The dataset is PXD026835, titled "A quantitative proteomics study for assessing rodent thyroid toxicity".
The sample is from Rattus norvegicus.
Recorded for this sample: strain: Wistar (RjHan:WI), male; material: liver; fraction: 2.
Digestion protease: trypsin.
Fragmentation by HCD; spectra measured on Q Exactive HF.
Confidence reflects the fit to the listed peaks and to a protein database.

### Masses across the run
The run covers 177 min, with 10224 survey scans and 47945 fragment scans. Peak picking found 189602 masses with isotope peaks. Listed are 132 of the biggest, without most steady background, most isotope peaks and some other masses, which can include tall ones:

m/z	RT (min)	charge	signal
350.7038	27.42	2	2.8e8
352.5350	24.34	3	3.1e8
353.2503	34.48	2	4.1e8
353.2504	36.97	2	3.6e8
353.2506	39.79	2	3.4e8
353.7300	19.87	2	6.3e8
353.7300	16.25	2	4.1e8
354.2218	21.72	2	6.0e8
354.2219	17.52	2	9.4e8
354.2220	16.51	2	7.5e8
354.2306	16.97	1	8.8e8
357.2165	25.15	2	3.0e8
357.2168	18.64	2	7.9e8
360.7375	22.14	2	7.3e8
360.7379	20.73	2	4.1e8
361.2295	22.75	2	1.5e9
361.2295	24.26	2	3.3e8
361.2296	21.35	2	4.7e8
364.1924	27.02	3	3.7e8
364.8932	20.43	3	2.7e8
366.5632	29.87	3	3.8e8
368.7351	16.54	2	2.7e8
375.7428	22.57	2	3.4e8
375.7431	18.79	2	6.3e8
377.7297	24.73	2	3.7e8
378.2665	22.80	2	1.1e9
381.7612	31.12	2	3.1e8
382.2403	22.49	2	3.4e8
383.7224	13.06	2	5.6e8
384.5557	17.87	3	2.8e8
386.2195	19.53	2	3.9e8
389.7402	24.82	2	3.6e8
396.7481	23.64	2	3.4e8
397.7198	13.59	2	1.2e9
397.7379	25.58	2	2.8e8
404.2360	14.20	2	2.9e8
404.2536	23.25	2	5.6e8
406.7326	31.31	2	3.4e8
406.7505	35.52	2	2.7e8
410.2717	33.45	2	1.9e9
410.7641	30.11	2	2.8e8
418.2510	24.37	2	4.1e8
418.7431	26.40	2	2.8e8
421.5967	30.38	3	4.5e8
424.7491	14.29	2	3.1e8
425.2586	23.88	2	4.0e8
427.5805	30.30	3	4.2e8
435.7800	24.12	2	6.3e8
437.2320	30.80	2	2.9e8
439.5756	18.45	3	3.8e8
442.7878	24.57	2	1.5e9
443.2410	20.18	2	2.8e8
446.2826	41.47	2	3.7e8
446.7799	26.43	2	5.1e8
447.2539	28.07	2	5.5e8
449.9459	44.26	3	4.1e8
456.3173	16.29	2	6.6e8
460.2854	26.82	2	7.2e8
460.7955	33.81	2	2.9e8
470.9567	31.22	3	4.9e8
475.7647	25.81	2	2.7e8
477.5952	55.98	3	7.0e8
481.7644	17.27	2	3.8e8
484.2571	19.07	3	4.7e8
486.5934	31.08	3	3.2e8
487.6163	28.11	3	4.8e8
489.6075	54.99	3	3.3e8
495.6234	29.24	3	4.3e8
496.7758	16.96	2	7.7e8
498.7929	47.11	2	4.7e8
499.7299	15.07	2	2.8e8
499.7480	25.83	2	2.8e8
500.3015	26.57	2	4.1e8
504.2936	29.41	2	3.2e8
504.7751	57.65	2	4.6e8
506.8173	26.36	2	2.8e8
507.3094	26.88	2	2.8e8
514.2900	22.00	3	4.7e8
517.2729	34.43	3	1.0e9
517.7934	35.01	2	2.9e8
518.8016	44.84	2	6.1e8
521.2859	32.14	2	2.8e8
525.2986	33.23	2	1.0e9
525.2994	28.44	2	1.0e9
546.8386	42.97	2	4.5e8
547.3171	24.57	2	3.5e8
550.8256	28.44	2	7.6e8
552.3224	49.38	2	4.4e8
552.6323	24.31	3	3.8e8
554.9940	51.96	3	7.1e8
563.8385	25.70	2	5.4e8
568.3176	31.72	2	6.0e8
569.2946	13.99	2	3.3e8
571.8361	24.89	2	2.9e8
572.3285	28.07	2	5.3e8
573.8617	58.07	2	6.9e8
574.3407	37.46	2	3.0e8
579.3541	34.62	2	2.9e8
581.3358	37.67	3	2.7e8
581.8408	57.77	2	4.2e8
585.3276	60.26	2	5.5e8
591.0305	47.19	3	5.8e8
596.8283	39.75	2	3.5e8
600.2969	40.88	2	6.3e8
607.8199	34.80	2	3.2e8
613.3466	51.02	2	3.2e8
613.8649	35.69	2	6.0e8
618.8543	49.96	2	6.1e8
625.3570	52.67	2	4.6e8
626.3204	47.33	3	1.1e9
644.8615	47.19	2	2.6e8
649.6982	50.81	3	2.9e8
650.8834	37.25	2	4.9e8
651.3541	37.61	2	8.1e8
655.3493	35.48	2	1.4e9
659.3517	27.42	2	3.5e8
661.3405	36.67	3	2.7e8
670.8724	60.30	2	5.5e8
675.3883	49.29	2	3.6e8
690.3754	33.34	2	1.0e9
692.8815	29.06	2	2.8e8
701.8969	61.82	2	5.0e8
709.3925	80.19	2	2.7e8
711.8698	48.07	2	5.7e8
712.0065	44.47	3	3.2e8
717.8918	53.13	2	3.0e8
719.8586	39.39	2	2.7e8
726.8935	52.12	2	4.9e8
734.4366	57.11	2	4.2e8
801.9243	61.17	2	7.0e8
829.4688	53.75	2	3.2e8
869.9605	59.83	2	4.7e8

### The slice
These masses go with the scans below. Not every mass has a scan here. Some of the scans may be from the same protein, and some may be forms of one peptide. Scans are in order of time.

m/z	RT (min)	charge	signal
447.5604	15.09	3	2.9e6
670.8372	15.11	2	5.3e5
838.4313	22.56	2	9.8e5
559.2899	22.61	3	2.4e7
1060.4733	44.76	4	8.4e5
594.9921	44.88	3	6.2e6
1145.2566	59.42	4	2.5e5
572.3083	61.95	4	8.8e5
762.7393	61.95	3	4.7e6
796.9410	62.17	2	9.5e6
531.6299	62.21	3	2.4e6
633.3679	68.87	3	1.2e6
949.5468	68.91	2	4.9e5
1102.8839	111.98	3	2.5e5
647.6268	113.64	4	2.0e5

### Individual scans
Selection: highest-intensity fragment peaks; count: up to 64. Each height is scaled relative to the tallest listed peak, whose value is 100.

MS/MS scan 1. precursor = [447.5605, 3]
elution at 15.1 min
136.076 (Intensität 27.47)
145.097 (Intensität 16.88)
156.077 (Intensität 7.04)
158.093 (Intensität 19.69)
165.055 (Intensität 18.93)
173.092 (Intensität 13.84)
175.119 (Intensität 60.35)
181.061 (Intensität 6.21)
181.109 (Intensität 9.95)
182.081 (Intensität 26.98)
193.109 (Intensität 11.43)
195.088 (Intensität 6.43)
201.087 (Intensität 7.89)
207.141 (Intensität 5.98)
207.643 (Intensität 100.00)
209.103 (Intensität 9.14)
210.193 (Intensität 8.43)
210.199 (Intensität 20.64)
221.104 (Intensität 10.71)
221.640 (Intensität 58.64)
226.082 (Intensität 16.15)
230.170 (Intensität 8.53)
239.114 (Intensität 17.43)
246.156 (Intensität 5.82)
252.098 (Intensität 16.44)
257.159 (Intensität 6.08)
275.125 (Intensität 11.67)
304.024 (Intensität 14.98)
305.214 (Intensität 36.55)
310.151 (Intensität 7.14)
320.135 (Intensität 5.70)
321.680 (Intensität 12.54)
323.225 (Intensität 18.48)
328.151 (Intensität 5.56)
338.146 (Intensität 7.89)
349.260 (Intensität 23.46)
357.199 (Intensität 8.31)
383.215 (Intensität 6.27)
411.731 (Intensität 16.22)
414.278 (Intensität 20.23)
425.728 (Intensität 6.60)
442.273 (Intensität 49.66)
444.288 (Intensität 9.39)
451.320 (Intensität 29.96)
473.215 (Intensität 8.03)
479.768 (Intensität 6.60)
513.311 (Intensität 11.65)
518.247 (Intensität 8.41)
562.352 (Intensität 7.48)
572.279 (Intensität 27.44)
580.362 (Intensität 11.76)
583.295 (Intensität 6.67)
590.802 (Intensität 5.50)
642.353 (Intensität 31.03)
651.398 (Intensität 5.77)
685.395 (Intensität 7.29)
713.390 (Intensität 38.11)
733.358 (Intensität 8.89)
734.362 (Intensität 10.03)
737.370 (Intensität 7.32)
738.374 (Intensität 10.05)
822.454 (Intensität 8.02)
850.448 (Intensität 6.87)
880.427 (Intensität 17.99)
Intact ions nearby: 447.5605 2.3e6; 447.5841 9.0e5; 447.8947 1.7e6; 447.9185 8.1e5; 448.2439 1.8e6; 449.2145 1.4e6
Assigned peaks: 182.081 y1 +Y; 442.273 b1 +(+304.21)-H; 221.640 b1++; 513.311 b2 +A; 257.159 b2++; 642.353 b3 +E; 321.680 b3++; 713.390 b4 +A; 357.199 b4++; 850.448 b5 +H; 425.728 b5++; 473.215 y4-H2O; 414.278 a1; 685.395 a4; 822.454 a5; 310.151 int HTA; 320.135 int EAH-H2O; 338.146 int EAH; 136.076 Y immonium; 305.214 whole tag
Suggested sequence: (+304.21)-HAEAHHTAY (95%)

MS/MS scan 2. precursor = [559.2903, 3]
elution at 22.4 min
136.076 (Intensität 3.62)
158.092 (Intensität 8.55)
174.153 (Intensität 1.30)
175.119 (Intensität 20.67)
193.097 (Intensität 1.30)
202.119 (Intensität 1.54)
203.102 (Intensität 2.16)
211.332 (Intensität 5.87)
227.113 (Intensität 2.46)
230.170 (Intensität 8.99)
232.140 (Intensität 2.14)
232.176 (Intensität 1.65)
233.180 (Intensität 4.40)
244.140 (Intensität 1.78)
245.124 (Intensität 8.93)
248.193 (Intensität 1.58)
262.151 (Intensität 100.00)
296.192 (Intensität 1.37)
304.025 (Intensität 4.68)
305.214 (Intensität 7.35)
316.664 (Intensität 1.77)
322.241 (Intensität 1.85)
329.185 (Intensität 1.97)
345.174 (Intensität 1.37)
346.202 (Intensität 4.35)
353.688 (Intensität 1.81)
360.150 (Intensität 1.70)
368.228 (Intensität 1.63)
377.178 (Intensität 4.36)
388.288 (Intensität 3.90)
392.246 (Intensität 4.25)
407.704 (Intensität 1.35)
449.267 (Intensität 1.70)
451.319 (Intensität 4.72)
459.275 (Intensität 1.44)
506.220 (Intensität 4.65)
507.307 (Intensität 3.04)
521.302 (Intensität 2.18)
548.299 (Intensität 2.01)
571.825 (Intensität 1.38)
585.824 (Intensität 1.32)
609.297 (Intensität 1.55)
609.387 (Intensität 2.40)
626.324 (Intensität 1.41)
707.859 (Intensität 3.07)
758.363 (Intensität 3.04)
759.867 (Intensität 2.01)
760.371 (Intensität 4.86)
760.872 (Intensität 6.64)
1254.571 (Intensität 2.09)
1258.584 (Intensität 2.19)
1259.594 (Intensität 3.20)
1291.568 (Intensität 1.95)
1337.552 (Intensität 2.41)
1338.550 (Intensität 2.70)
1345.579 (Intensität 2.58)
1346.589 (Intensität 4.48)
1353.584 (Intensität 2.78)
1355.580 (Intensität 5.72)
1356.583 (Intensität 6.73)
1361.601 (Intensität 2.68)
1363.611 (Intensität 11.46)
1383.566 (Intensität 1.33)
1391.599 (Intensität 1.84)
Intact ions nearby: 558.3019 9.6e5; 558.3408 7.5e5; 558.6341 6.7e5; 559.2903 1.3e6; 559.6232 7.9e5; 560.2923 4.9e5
Assigned peaks: 175.119 y1 +R; 262.151 y2 +S; 377.178 y3 +D; 506.220 y4 +E; 392.246 b1 +(+304.21)-S; 449.267 b2 +G; 609.297 b3 +C(+57.02); 521.302 b4++ +K(+304.21); 585.824 b5++ +E; 707.859 b7++ +ED; 158.092 y1-NH3; 244.140 y2-H2O; 245.124 y2-NH3; 360.150 y3-NH3; 305.214 whole tag
Suggested sequence: (+304.21)-SGC(+57.02)K(+304.21)EEDSR (99%)

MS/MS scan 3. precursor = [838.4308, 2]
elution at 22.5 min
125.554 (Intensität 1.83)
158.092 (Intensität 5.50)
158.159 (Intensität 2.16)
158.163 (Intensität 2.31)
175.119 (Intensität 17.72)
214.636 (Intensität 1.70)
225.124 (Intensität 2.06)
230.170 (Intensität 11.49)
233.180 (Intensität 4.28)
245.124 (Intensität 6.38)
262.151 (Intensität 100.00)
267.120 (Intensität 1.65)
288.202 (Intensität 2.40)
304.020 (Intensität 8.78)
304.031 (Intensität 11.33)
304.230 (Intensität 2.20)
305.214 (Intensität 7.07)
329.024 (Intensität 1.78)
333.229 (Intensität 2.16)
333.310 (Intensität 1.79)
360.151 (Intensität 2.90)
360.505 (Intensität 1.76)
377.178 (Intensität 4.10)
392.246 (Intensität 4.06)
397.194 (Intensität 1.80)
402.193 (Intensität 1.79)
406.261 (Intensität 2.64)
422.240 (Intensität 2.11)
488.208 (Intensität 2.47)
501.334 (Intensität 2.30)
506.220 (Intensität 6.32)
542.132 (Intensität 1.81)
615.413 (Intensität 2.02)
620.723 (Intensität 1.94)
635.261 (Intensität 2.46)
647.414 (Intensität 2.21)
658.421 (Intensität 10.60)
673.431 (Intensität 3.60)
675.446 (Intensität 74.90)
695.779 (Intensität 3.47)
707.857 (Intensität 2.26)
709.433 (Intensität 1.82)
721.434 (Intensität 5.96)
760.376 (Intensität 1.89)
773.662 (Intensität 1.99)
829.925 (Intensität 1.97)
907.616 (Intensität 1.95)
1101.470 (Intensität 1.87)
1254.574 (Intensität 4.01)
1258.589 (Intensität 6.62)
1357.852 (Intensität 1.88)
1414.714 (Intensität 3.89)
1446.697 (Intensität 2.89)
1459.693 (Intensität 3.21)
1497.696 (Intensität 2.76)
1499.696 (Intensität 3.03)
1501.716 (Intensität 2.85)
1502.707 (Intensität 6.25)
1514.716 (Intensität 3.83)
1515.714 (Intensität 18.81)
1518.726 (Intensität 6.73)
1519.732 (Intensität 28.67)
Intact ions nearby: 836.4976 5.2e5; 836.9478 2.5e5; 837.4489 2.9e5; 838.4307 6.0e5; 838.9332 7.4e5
Same neutral mass as scan 2, at another charge and at about the same time. The peaks in common include that scan's b1, b7++, y1, y2, y3 and y4.
Assigned peaks: 175.119 y1 +R; 262.151 y2 +S; 377.178 y3 +D; 506.220 y4 +E; 635.261 y5 +E; 392.246 b1 +(+304.21)-S; 1414.714 b7; 707.857 b7++; 158.092 y1-NH3; 245.124 y2-NH3; 360.151 y3-NH3; 488.208 y4-H2O; 829.925 precursor-NH3++; 305.214 whole tag
Suggested sequence: (+304.21)-SGC(+57.02)K(+304.21)EEDSR (99%)

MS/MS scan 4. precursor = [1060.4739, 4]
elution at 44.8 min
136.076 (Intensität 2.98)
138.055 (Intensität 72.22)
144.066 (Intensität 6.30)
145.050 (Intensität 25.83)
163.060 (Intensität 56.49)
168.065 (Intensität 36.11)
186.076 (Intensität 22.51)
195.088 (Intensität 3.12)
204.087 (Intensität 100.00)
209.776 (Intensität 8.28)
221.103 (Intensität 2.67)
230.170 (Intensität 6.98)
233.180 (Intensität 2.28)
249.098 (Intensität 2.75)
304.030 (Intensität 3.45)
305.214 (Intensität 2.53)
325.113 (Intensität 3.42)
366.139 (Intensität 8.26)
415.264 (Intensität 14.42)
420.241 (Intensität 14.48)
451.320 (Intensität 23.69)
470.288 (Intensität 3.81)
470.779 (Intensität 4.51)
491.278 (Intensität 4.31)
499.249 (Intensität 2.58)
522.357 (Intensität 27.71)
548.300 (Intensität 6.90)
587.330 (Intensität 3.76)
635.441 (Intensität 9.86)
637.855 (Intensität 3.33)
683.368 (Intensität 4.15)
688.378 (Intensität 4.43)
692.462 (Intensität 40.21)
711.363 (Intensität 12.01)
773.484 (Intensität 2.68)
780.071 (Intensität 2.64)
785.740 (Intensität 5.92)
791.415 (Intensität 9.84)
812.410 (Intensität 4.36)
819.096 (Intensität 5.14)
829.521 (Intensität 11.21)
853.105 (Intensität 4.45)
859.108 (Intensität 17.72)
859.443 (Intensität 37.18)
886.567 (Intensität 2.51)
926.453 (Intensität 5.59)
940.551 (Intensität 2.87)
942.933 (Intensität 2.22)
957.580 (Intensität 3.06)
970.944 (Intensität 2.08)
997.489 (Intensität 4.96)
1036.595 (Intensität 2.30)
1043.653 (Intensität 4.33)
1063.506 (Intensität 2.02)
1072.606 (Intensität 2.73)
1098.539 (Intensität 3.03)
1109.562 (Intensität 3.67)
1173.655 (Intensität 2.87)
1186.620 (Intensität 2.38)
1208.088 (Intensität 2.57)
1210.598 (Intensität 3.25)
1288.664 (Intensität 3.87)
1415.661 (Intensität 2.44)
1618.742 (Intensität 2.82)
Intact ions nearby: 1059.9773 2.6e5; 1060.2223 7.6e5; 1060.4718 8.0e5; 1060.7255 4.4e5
Assigned peaks: 451.320 y1 +K(+304.21); 522.357 y2 +A; 635.441 y3 +L; 692.462 y4 +G; 829.521 y5 +H; 415.264 y5++; 957.580 y6 +Q; 1072.606 y7 +D; 1173.655 y8 +T; 587.330 y8++; 637.855 y9++ +T; 688.378 y10++ +T; 420.241 b1 +(+304.21)-D; 491.278 b2 +A; 548.300 b3 +G; 711.363 b4 +Y; 812.410 b5 +T; 926.453 b6 +N; 997.489 b7 +A; 1098.539 b8 +T; 1415.661 b11 +TTD; 940.551 y6-NH3; 470.779 y6-NH3++; 683.368 a4; 138.055 ox HexNAc fragment; 144.066 ox HexNAc fragment; 168.065 ox HexNAc-2H2O; 186.076 ox HexNAc-H2O; 204.087 ox HexNAc; 366.139 ox HexHexNAc; 791.415 Y0+++; 859.108 Y1+++; 1186.620 Y0++; 195.088 int HG; 136.076 Y immonium; 305.214 whole tag; 859.443 Y1+++ 13C
Suggested sequence: (+304.21)-DAGYTN(+1864.63)ATTTDQHGLAK(+304.21) at M+2 (90%)

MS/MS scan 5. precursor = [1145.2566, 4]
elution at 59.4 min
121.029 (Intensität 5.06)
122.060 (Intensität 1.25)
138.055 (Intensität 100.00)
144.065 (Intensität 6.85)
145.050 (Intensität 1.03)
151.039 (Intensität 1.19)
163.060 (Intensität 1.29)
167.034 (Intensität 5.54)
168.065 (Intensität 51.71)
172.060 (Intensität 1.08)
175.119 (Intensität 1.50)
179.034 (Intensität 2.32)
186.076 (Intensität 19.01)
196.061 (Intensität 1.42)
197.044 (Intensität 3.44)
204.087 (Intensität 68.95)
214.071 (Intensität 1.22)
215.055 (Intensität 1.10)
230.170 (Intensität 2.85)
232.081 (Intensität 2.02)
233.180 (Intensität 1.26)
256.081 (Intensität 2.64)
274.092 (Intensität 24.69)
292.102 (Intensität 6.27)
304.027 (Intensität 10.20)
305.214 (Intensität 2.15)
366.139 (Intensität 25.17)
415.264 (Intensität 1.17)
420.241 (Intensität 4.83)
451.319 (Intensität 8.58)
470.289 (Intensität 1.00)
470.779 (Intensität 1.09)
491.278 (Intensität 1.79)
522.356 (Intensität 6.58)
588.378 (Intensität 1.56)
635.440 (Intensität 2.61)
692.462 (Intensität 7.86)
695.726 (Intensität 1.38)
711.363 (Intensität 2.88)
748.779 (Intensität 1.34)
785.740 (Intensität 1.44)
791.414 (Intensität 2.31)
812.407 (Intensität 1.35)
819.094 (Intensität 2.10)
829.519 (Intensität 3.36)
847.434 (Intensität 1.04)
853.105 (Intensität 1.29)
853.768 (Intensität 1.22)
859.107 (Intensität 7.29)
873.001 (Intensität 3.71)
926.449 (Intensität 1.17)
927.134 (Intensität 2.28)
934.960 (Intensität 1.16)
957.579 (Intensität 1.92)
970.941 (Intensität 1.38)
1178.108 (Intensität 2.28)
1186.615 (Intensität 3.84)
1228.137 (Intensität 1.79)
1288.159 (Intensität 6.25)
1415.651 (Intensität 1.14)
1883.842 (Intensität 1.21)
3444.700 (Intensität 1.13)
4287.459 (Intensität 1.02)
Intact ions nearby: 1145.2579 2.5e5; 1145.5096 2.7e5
Assigned peaks: 451.319 y1 +K(+304.21); 522.356 y2 +A; 635.440 y3 +L; 692.462 y4 +G; 829.519 y5 +H; 415.264 y5++; 957.579 y6 +Q; 420.241 b1 +(+304.21)-D; 491.278 b2 +A; 711.363 b4 +GY; 812.407 b5 +T; 926.449 b6 +N; 1415.651 b11; 470.779 y6-NH3++; 138.055 ox HexNAc fragment; 144.065 ox HexNAc fragment; 168.065 ox HexNAc-2H2O; 186.076 ox HexNAc-H2O; 204.087 ox HexNAc; 274.092 ox NeuAc-H2O; 292.102 ox NeuAc; 366.139 ox HexHexNAc; 791.414 Y0+++; 859.107 Y1+++; 1186.615 Y0++; 1288.159 Y1++; 305.214 whole tag
Suggested sequence: (+304.21)-DAGYTN(+2204.77)ATTTDQHGLAK(+304.21) at M+1 (90%)

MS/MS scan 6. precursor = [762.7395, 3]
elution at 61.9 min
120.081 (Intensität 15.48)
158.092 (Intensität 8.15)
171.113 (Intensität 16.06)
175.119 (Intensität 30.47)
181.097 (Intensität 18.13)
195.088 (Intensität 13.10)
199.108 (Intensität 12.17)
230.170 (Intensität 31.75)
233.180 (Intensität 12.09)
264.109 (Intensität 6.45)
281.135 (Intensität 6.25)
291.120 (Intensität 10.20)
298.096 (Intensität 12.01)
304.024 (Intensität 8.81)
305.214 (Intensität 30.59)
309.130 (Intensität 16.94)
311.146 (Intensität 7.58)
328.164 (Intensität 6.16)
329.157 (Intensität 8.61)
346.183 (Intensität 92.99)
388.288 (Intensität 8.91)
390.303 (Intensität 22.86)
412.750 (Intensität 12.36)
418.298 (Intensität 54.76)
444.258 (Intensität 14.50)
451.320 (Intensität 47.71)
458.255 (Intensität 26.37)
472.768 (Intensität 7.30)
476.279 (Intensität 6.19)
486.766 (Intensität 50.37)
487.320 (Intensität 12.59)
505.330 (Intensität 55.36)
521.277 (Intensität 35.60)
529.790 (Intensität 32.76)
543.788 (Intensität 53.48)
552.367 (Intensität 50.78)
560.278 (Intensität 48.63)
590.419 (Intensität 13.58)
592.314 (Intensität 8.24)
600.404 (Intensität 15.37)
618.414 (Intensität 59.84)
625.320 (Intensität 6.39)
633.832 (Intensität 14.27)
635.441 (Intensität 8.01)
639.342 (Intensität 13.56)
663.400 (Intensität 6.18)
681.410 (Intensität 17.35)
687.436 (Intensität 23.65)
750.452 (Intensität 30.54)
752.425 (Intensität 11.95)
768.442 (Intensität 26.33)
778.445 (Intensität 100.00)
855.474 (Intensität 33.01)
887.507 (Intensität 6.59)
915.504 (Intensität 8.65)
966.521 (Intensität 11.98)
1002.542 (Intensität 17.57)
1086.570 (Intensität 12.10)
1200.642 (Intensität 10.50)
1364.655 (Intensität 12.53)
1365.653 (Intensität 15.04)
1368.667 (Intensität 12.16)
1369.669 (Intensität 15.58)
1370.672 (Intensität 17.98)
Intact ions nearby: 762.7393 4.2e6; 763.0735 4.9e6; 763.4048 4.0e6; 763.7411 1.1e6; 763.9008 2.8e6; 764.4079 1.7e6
Assigned peaks: 451.320 y1 +K(+304.21); 552.367 y2 +T; 681.410 y3 +E; 768.442 y4 +S; 855.474 y5 +S; 1002.542 y6 +F; 1200.642 y8 +PT; 418.298 b1 +(+304.21)-I; 505.330 b2 +S; 618.414 b3 +L; 778.445 b4 +C(+57.02); 915.504 b5 +H; 458.255 b5++; 486.766 b6++ +G; 1086.570 b7 +N; 543.788 b7++; 592.314 b8++ +P; 663.400 y3-H2O; 487.320 b2-H2O; 600.404 b3-H2O; 633.832 b9-H2O++; 390.303 a1; 590.419 a3; 750.452 a4; 887.507 a5; 171.113 int PT-CO; 181.097 int PT-H2O; 195.088 int HG; 199.108 int PT; 298.096 int C(+57.02)H; 309.130 int HGN; 120.081 F immonium; 305.214 whole tag
Suggested sequence: (+304.21)-ISLC(+57.02)HGNPTFSSETK(+304.21) (99%)
Another precursor seems to contribute: (+304.21)-GNYLVDVDGNR/2 at m/z 763.40, with 175.119 y1; 346.183 y3; 476.279 b2; 560.278 y5; 639.342 b3; 752.425 b4; 966.521 b6

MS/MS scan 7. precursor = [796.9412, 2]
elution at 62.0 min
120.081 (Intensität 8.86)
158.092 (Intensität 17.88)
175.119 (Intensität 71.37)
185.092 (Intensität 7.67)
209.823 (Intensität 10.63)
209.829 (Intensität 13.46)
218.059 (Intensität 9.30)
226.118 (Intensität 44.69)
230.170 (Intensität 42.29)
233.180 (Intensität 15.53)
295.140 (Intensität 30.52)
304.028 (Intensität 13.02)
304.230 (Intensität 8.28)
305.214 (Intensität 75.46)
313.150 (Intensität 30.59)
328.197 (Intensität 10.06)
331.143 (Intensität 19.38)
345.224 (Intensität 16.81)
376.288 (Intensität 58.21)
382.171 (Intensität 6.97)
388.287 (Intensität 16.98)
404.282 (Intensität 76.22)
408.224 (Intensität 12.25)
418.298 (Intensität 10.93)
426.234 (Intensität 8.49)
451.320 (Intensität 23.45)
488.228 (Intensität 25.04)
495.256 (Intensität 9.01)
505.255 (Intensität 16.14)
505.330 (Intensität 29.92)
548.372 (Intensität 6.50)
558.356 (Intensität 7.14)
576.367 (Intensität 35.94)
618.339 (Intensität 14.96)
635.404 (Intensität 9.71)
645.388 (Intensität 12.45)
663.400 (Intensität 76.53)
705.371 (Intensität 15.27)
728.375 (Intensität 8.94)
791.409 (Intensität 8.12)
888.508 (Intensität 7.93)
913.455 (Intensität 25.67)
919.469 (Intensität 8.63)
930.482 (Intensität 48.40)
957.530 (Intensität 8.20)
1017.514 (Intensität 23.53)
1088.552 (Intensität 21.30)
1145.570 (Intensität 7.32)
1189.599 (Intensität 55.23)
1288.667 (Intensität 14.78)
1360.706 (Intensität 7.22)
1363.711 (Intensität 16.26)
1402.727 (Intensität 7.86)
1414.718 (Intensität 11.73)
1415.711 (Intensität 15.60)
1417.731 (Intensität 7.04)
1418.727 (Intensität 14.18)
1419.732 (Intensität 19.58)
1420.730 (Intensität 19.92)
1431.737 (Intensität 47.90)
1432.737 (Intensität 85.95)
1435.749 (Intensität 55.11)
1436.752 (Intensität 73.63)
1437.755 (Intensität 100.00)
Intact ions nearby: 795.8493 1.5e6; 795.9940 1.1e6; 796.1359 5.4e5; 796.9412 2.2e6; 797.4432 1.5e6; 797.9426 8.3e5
Assigned peaks: 175.119 y1 +R; 345.224 y3 +GL; 505.255 y4 +C(+57.02); 618.339 y5 +L; 705.371 y6 +S; 930.482 y8 +PQ; 1017.514 y9 +S; 1088.552 y10 +A; 1189.599 y11 +T; 404.282 b1 +(+304.21)-V; 505.330 b2 +T; 576.367 b3 +A; 663.400 b4 +S; 888.508 b6 +PQ; 158.092 y1-NH3; 328.197 y3-NH3; 488.228 y4-NH3; 913.455 y8-NH3; 558.356 b3-H2O; 645.388 b4-H2O; 957.530 b7-H2O; 376.288 a1; 548.372 a3; 635.404 a4; 185.092 int SP; 218.059 int C(+57.02)G; 226.118 int PQ; 295.140 int SPQ-H2O; 313.150 int SPQ; 331.143 int LC(+57.02)G; 426.234 int PQSL; 305.214 whole tag
Suggested sequence: (+304.21)-VTASPQSLC(+57.02)GLR (99%)

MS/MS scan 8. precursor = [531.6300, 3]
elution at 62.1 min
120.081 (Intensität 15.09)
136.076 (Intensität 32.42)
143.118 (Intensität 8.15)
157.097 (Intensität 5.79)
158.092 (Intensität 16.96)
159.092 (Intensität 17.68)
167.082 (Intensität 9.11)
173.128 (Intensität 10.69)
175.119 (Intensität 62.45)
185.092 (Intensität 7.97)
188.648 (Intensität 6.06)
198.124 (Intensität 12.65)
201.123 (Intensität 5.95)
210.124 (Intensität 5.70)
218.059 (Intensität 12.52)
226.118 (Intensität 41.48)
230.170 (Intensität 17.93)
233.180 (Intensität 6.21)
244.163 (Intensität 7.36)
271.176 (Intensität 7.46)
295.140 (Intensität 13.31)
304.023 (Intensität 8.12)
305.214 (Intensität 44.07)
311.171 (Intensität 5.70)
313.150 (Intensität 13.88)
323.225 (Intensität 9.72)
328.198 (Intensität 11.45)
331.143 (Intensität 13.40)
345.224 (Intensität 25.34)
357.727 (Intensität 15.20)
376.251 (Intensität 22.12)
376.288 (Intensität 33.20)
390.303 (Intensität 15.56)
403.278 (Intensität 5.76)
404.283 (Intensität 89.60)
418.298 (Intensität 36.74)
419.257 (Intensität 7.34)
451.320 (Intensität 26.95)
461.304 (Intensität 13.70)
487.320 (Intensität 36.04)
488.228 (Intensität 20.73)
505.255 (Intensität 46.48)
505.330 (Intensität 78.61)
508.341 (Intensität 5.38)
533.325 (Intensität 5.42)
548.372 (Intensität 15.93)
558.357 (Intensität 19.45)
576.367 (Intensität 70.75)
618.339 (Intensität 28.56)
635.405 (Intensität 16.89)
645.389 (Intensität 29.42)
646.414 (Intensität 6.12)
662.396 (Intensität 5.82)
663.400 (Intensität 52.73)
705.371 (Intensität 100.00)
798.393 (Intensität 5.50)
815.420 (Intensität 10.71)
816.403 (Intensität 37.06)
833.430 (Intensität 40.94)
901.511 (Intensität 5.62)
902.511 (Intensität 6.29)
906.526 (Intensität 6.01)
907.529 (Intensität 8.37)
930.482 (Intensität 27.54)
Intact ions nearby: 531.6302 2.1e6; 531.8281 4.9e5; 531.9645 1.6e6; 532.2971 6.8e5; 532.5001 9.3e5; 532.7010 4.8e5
The same neutral mass as scan 7, at another charge and at about the same time. The peaks in common include that scan's b3, b4, y1, y3, y4, y5, y6 and y8.
Assigned peaks: 175.119 y1 +R; 345.224 y3 +GL; 505.255 y4 +C(+57.02); 618.339 y5 +L; 705.371 y6 +S; 833.430 y7 +Q; 930.482 y8 +P; 404.283 b1 +(+304.21)-V; 505.330 b2 +T; 576.367 b3 +A; 663.400 b4 +S; 158.092 y1-NH3; 271.176 y2-NH3; 328.198 y3-NH3; 488.228 y4-NH3; 815.420 y7-H2O; 816.403 y7-NH3; 487.320 b2-H2O; 558.357 b3-H2O; 645.389 b4-H2O; 376.288 a1; 548.372 a3; 635.405 a4; 157.097 int SP-CO; 167.082 int SP-H2O; 173.128 int SL-CO; 185.092 int SP; 198.124 int PQ-CO; 201.123 int SL; 218.059 int C(+57.02)G; 226.118 int PQ; 295.140 int SPQ-H2O; 313.150 int SPQ; 331.143 int LC(+57.02)G; 305.214 whole tag
Suggested sequence: (+304.21)-VTASPQSLC(+57.02)GLR (99%)

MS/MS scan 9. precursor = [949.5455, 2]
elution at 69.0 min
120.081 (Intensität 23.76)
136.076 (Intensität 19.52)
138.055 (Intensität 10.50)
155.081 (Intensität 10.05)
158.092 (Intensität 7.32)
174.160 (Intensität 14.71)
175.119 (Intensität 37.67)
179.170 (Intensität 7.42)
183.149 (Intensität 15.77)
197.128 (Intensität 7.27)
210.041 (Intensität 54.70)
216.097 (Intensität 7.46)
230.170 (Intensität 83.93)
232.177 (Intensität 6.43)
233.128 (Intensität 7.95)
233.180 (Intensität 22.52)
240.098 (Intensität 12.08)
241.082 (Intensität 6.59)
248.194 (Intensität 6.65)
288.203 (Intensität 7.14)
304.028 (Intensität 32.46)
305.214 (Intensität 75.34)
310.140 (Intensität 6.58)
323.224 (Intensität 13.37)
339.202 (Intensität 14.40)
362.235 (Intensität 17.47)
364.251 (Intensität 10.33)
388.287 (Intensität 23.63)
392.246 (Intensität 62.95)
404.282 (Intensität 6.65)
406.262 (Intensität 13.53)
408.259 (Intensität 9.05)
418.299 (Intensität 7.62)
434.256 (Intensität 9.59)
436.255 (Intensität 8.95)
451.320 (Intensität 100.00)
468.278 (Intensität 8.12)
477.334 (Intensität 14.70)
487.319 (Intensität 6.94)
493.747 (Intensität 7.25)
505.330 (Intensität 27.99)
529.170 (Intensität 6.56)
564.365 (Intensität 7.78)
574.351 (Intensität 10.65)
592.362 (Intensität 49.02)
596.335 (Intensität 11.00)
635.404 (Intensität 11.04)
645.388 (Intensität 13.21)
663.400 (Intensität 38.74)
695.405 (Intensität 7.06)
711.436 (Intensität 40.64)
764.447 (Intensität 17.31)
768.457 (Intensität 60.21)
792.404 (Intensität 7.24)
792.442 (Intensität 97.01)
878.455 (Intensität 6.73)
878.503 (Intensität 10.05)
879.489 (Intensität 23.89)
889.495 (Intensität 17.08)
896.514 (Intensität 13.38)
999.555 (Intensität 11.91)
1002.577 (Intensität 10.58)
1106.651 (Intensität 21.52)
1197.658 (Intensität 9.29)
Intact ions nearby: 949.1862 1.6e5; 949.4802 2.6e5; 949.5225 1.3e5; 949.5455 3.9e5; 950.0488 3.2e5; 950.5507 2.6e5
Assigned peaks: 451.320 y1 +K(+304.21); 711.436 y3 +PY; 768.457 y4 +G; 896.514 y5 +Q; 1106.651 y7 +PI; 392.246 b1 +(+304.21)-S; 505.330 b2 +L; 592.362 b3 +S; 663.400 b4 +A; 792.442 b5 +E; 889.495 b6 +P; 1002.577 b7 +I; 879.489 y5-NH3; 487.319 b2-H2O; 574.351 b3-H2O; 645.388 b4-H2O; 364.251 a1; 477.334 a2; 564.365 a3; 635.404 a4; 764.447 a5; 155.081 int GP; 339.202 int PIQ; 136.076 Y immonium; 305.214 whole tag
Suggested sequence: (+304.21)-SLSAEPIQGPYK(+304.21) (99%)

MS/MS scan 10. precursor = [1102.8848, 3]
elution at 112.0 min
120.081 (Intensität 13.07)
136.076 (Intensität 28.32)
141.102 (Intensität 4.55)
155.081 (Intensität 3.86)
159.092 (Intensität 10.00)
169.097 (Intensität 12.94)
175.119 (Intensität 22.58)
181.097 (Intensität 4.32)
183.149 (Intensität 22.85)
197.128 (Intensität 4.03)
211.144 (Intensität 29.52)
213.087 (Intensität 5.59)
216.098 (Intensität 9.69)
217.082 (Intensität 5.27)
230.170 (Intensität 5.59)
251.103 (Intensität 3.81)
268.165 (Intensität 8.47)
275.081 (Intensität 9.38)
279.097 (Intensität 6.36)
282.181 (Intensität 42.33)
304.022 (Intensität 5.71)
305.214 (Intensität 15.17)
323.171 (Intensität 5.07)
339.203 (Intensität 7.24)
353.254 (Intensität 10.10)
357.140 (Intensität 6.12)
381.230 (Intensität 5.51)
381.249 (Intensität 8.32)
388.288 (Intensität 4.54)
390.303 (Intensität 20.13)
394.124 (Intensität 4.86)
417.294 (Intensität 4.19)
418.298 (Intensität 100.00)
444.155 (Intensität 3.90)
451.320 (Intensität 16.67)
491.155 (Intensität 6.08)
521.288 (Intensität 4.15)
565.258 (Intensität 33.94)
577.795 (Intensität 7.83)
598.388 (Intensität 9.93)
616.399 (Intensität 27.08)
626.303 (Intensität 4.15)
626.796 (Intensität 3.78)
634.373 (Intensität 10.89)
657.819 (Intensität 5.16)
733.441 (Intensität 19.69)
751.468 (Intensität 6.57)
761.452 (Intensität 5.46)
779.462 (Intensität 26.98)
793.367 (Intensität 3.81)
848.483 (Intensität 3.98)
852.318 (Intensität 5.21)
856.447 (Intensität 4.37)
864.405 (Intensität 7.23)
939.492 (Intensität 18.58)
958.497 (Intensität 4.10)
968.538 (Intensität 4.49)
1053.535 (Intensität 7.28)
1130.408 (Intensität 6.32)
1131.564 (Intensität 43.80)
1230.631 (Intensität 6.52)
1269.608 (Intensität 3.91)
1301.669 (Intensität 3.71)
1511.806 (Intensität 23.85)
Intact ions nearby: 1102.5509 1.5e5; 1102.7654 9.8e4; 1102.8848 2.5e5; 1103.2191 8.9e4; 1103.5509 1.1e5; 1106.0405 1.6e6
Assigned peaks: 175.119 y1 +R; 565.258 y5; 793.367 y7 +LD; 864.405 y8 +A; 1131.564 y11 +PAV; 1230.631 y12 +V; 1301.669 y13 +A; 1511.806 y15 +PL; 418.298 b1 +(+304.21)-L; 616.399 b3 +PT; 779.462 b4 +Y; 939.492 b5 +C(+57.02); 1053.535 b6 +N; 1269.608 b8 +TD; 598.388 b3-H2O; 761.452 b4-H2O; 390.303 a1; 751.468 a4; 141.102 int PA-CO; 169.097 int PA; 183.149 int PL-CO; 197.128 int VP; 211.144 int PL; 216.098 int NT; 217.082 int TD; 251.103 int DY-CO; 268.165 int AVP; 275.081 int C(+57.02)N; 279.097 int DY; 282.181 int PLA; 339.203 int AVPA; 381.249 int VPLA; 394.124 int DYD; 491.155 int C(+57.02)NTD; 136.076 Y immonium; 305.214 whole tag
Suggested sequence: (+304.21)-LPTYC(+57.02)NTDYDM(+15.99)VPLAVPAVALDSSTDR at M+2 (90%)

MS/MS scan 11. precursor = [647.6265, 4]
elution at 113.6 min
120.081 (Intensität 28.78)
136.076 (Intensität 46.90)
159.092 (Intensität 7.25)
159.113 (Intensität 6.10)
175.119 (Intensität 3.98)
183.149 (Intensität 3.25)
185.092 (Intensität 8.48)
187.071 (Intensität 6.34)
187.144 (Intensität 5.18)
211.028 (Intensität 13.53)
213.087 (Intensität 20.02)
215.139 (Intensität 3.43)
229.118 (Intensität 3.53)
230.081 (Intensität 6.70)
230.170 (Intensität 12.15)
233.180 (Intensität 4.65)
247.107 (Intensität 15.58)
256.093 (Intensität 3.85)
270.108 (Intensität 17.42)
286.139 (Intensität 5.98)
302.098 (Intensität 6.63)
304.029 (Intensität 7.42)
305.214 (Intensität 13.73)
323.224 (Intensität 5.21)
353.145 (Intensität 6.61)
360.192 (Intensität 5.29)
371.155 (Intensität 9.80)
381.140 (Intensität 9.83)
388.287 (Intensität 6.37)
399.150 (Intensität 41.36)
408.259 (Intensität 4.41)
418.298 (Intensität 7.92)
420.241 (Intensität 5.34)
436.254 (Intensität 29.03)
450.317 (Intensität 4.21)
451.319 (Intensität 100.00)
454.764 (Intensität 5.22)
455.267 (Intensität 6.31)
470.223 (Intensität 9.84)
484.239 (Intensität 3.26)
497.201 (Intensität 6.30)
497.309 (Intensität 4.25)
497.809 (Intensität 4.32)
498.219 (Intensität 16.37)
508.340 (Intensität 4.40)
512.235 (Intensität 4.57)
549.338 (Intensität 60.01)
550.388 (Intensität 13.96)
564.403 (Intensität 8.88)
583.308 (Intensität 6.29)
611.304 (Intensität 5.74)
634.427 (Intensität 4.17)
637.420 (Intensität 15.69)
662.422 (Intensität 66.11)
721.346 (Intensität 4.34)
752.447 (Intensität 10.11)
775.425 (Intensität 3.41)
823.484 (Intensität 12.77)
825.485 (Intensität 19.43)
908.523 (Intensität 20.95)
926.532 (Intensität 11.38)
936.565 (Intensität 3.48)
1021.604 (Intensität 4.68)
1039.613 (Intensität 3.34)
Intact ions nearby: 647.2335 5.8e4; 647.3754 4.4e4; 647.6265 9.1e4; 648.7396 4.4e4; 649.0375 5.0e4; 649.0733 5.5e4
Assigned peaks: 451.319 y1 +K(+304.21); 550.388 y2 +V; 637.420 y3 +S; 752.447 y4 +D; 823.484 y5 +A; 936.565 y6 +I; 436.254 b1 +(+304.21)-M; 549.338 b2 +L; 662.422 b3 +I; 825.485 b4 +Y; 926.532 b5 +T; 1039.613 b6 +I; 908.523 b5-H2O; 1021.604 b6-H2O; 408.259 a1; 634.427 a3; 185.092 int PD-CO; 187.071 int GE; 187.144 int TI-CO; 213.087 int PD; 215.139 int TI; 229.118 int EV; 270.108 int PDG; 286.139 int GEV; 302.098 int DGE; 399.150 int PDGE; 498.219 int PDGEV; 611.304 int PDGEVI; 136.076 Y immonium; 305.214 whole tag
Suggested sequence: (+304.21)-MLIYTILPDGEVIADSVK(+304.21) at M+2 (99%)

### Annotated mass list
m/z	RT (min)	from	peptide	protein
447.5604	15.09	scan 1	(+304.21)-HAEAHHTAY	A1i3 (or a close relative)
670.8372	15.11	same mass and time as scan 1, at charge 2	(+304.21)-HAEAHHTAY	A1i3 (or a close relative)
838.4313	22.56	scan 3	(+304.21)-SGC(+57.02)K(+304.21)EEDSR	A1i3
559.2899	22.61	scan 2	(+304.21)-SGC(+57.02)K(+304.21)EEDSR	A1i3
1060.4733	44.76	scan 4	(+304.21)-DAGYTN(+1864.63)ATTTDQHGLAK(+304.21) at M+2	A1i3
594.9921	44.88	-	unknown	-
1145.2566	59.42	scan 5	(+304.21)-DAGYTN(+2204.77)ATTTDQHGLAK(+304.21) at M+1	A1i3
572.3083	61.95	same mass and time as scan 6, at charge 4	(+304.21)-ISLC(+57.02)HGNPTFSSETK(+304.21)	A1i3
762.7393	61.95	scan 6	(+304.21)-ISLC(+57.02)HGNPTFSSETK(+304.21)	A1i3
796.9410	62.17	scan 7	(+304.21)-VTASPQSLC(+57.02)GLR	A1i3 (or a close relative)
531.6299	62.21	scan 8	(+304.21)-VTASPQSLC(+57.02)GLR	A1i3 (or a close relative)
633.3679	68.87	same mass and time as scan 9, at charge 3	(+304.21)-SLSAEPIQGPYK(+304.21)	A1i3 (or a close relative)
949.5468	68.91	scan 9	(+304.21)-SLSAEPIQGPYK(+304.21)	A1i3 (or a close relative)
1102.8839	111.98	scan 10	(+304.21)-LPTYC(+57.02)NTDYDM(+15.99)VPLAVPAVALDSSTDR at M+2	A1i3
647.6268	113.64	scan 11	(+304.21)-MLIYTILPDGEVIADSVK(+304.21) at M+2	A1i3 (or a close relative)

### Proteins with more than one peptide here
- Scans 1, 2, 3, 4, 5, 6, 7, 8, 9, 10 and 11: 8 peptides of Alpha-1-inhibitor 3 (A1i3, P14046). These scans cover residues 193-204, 266-289, 388-404, 439-447, 540-557, 587-598 and 674-700 of its 1477 residues. 4 of the peptides could also come from a close relative.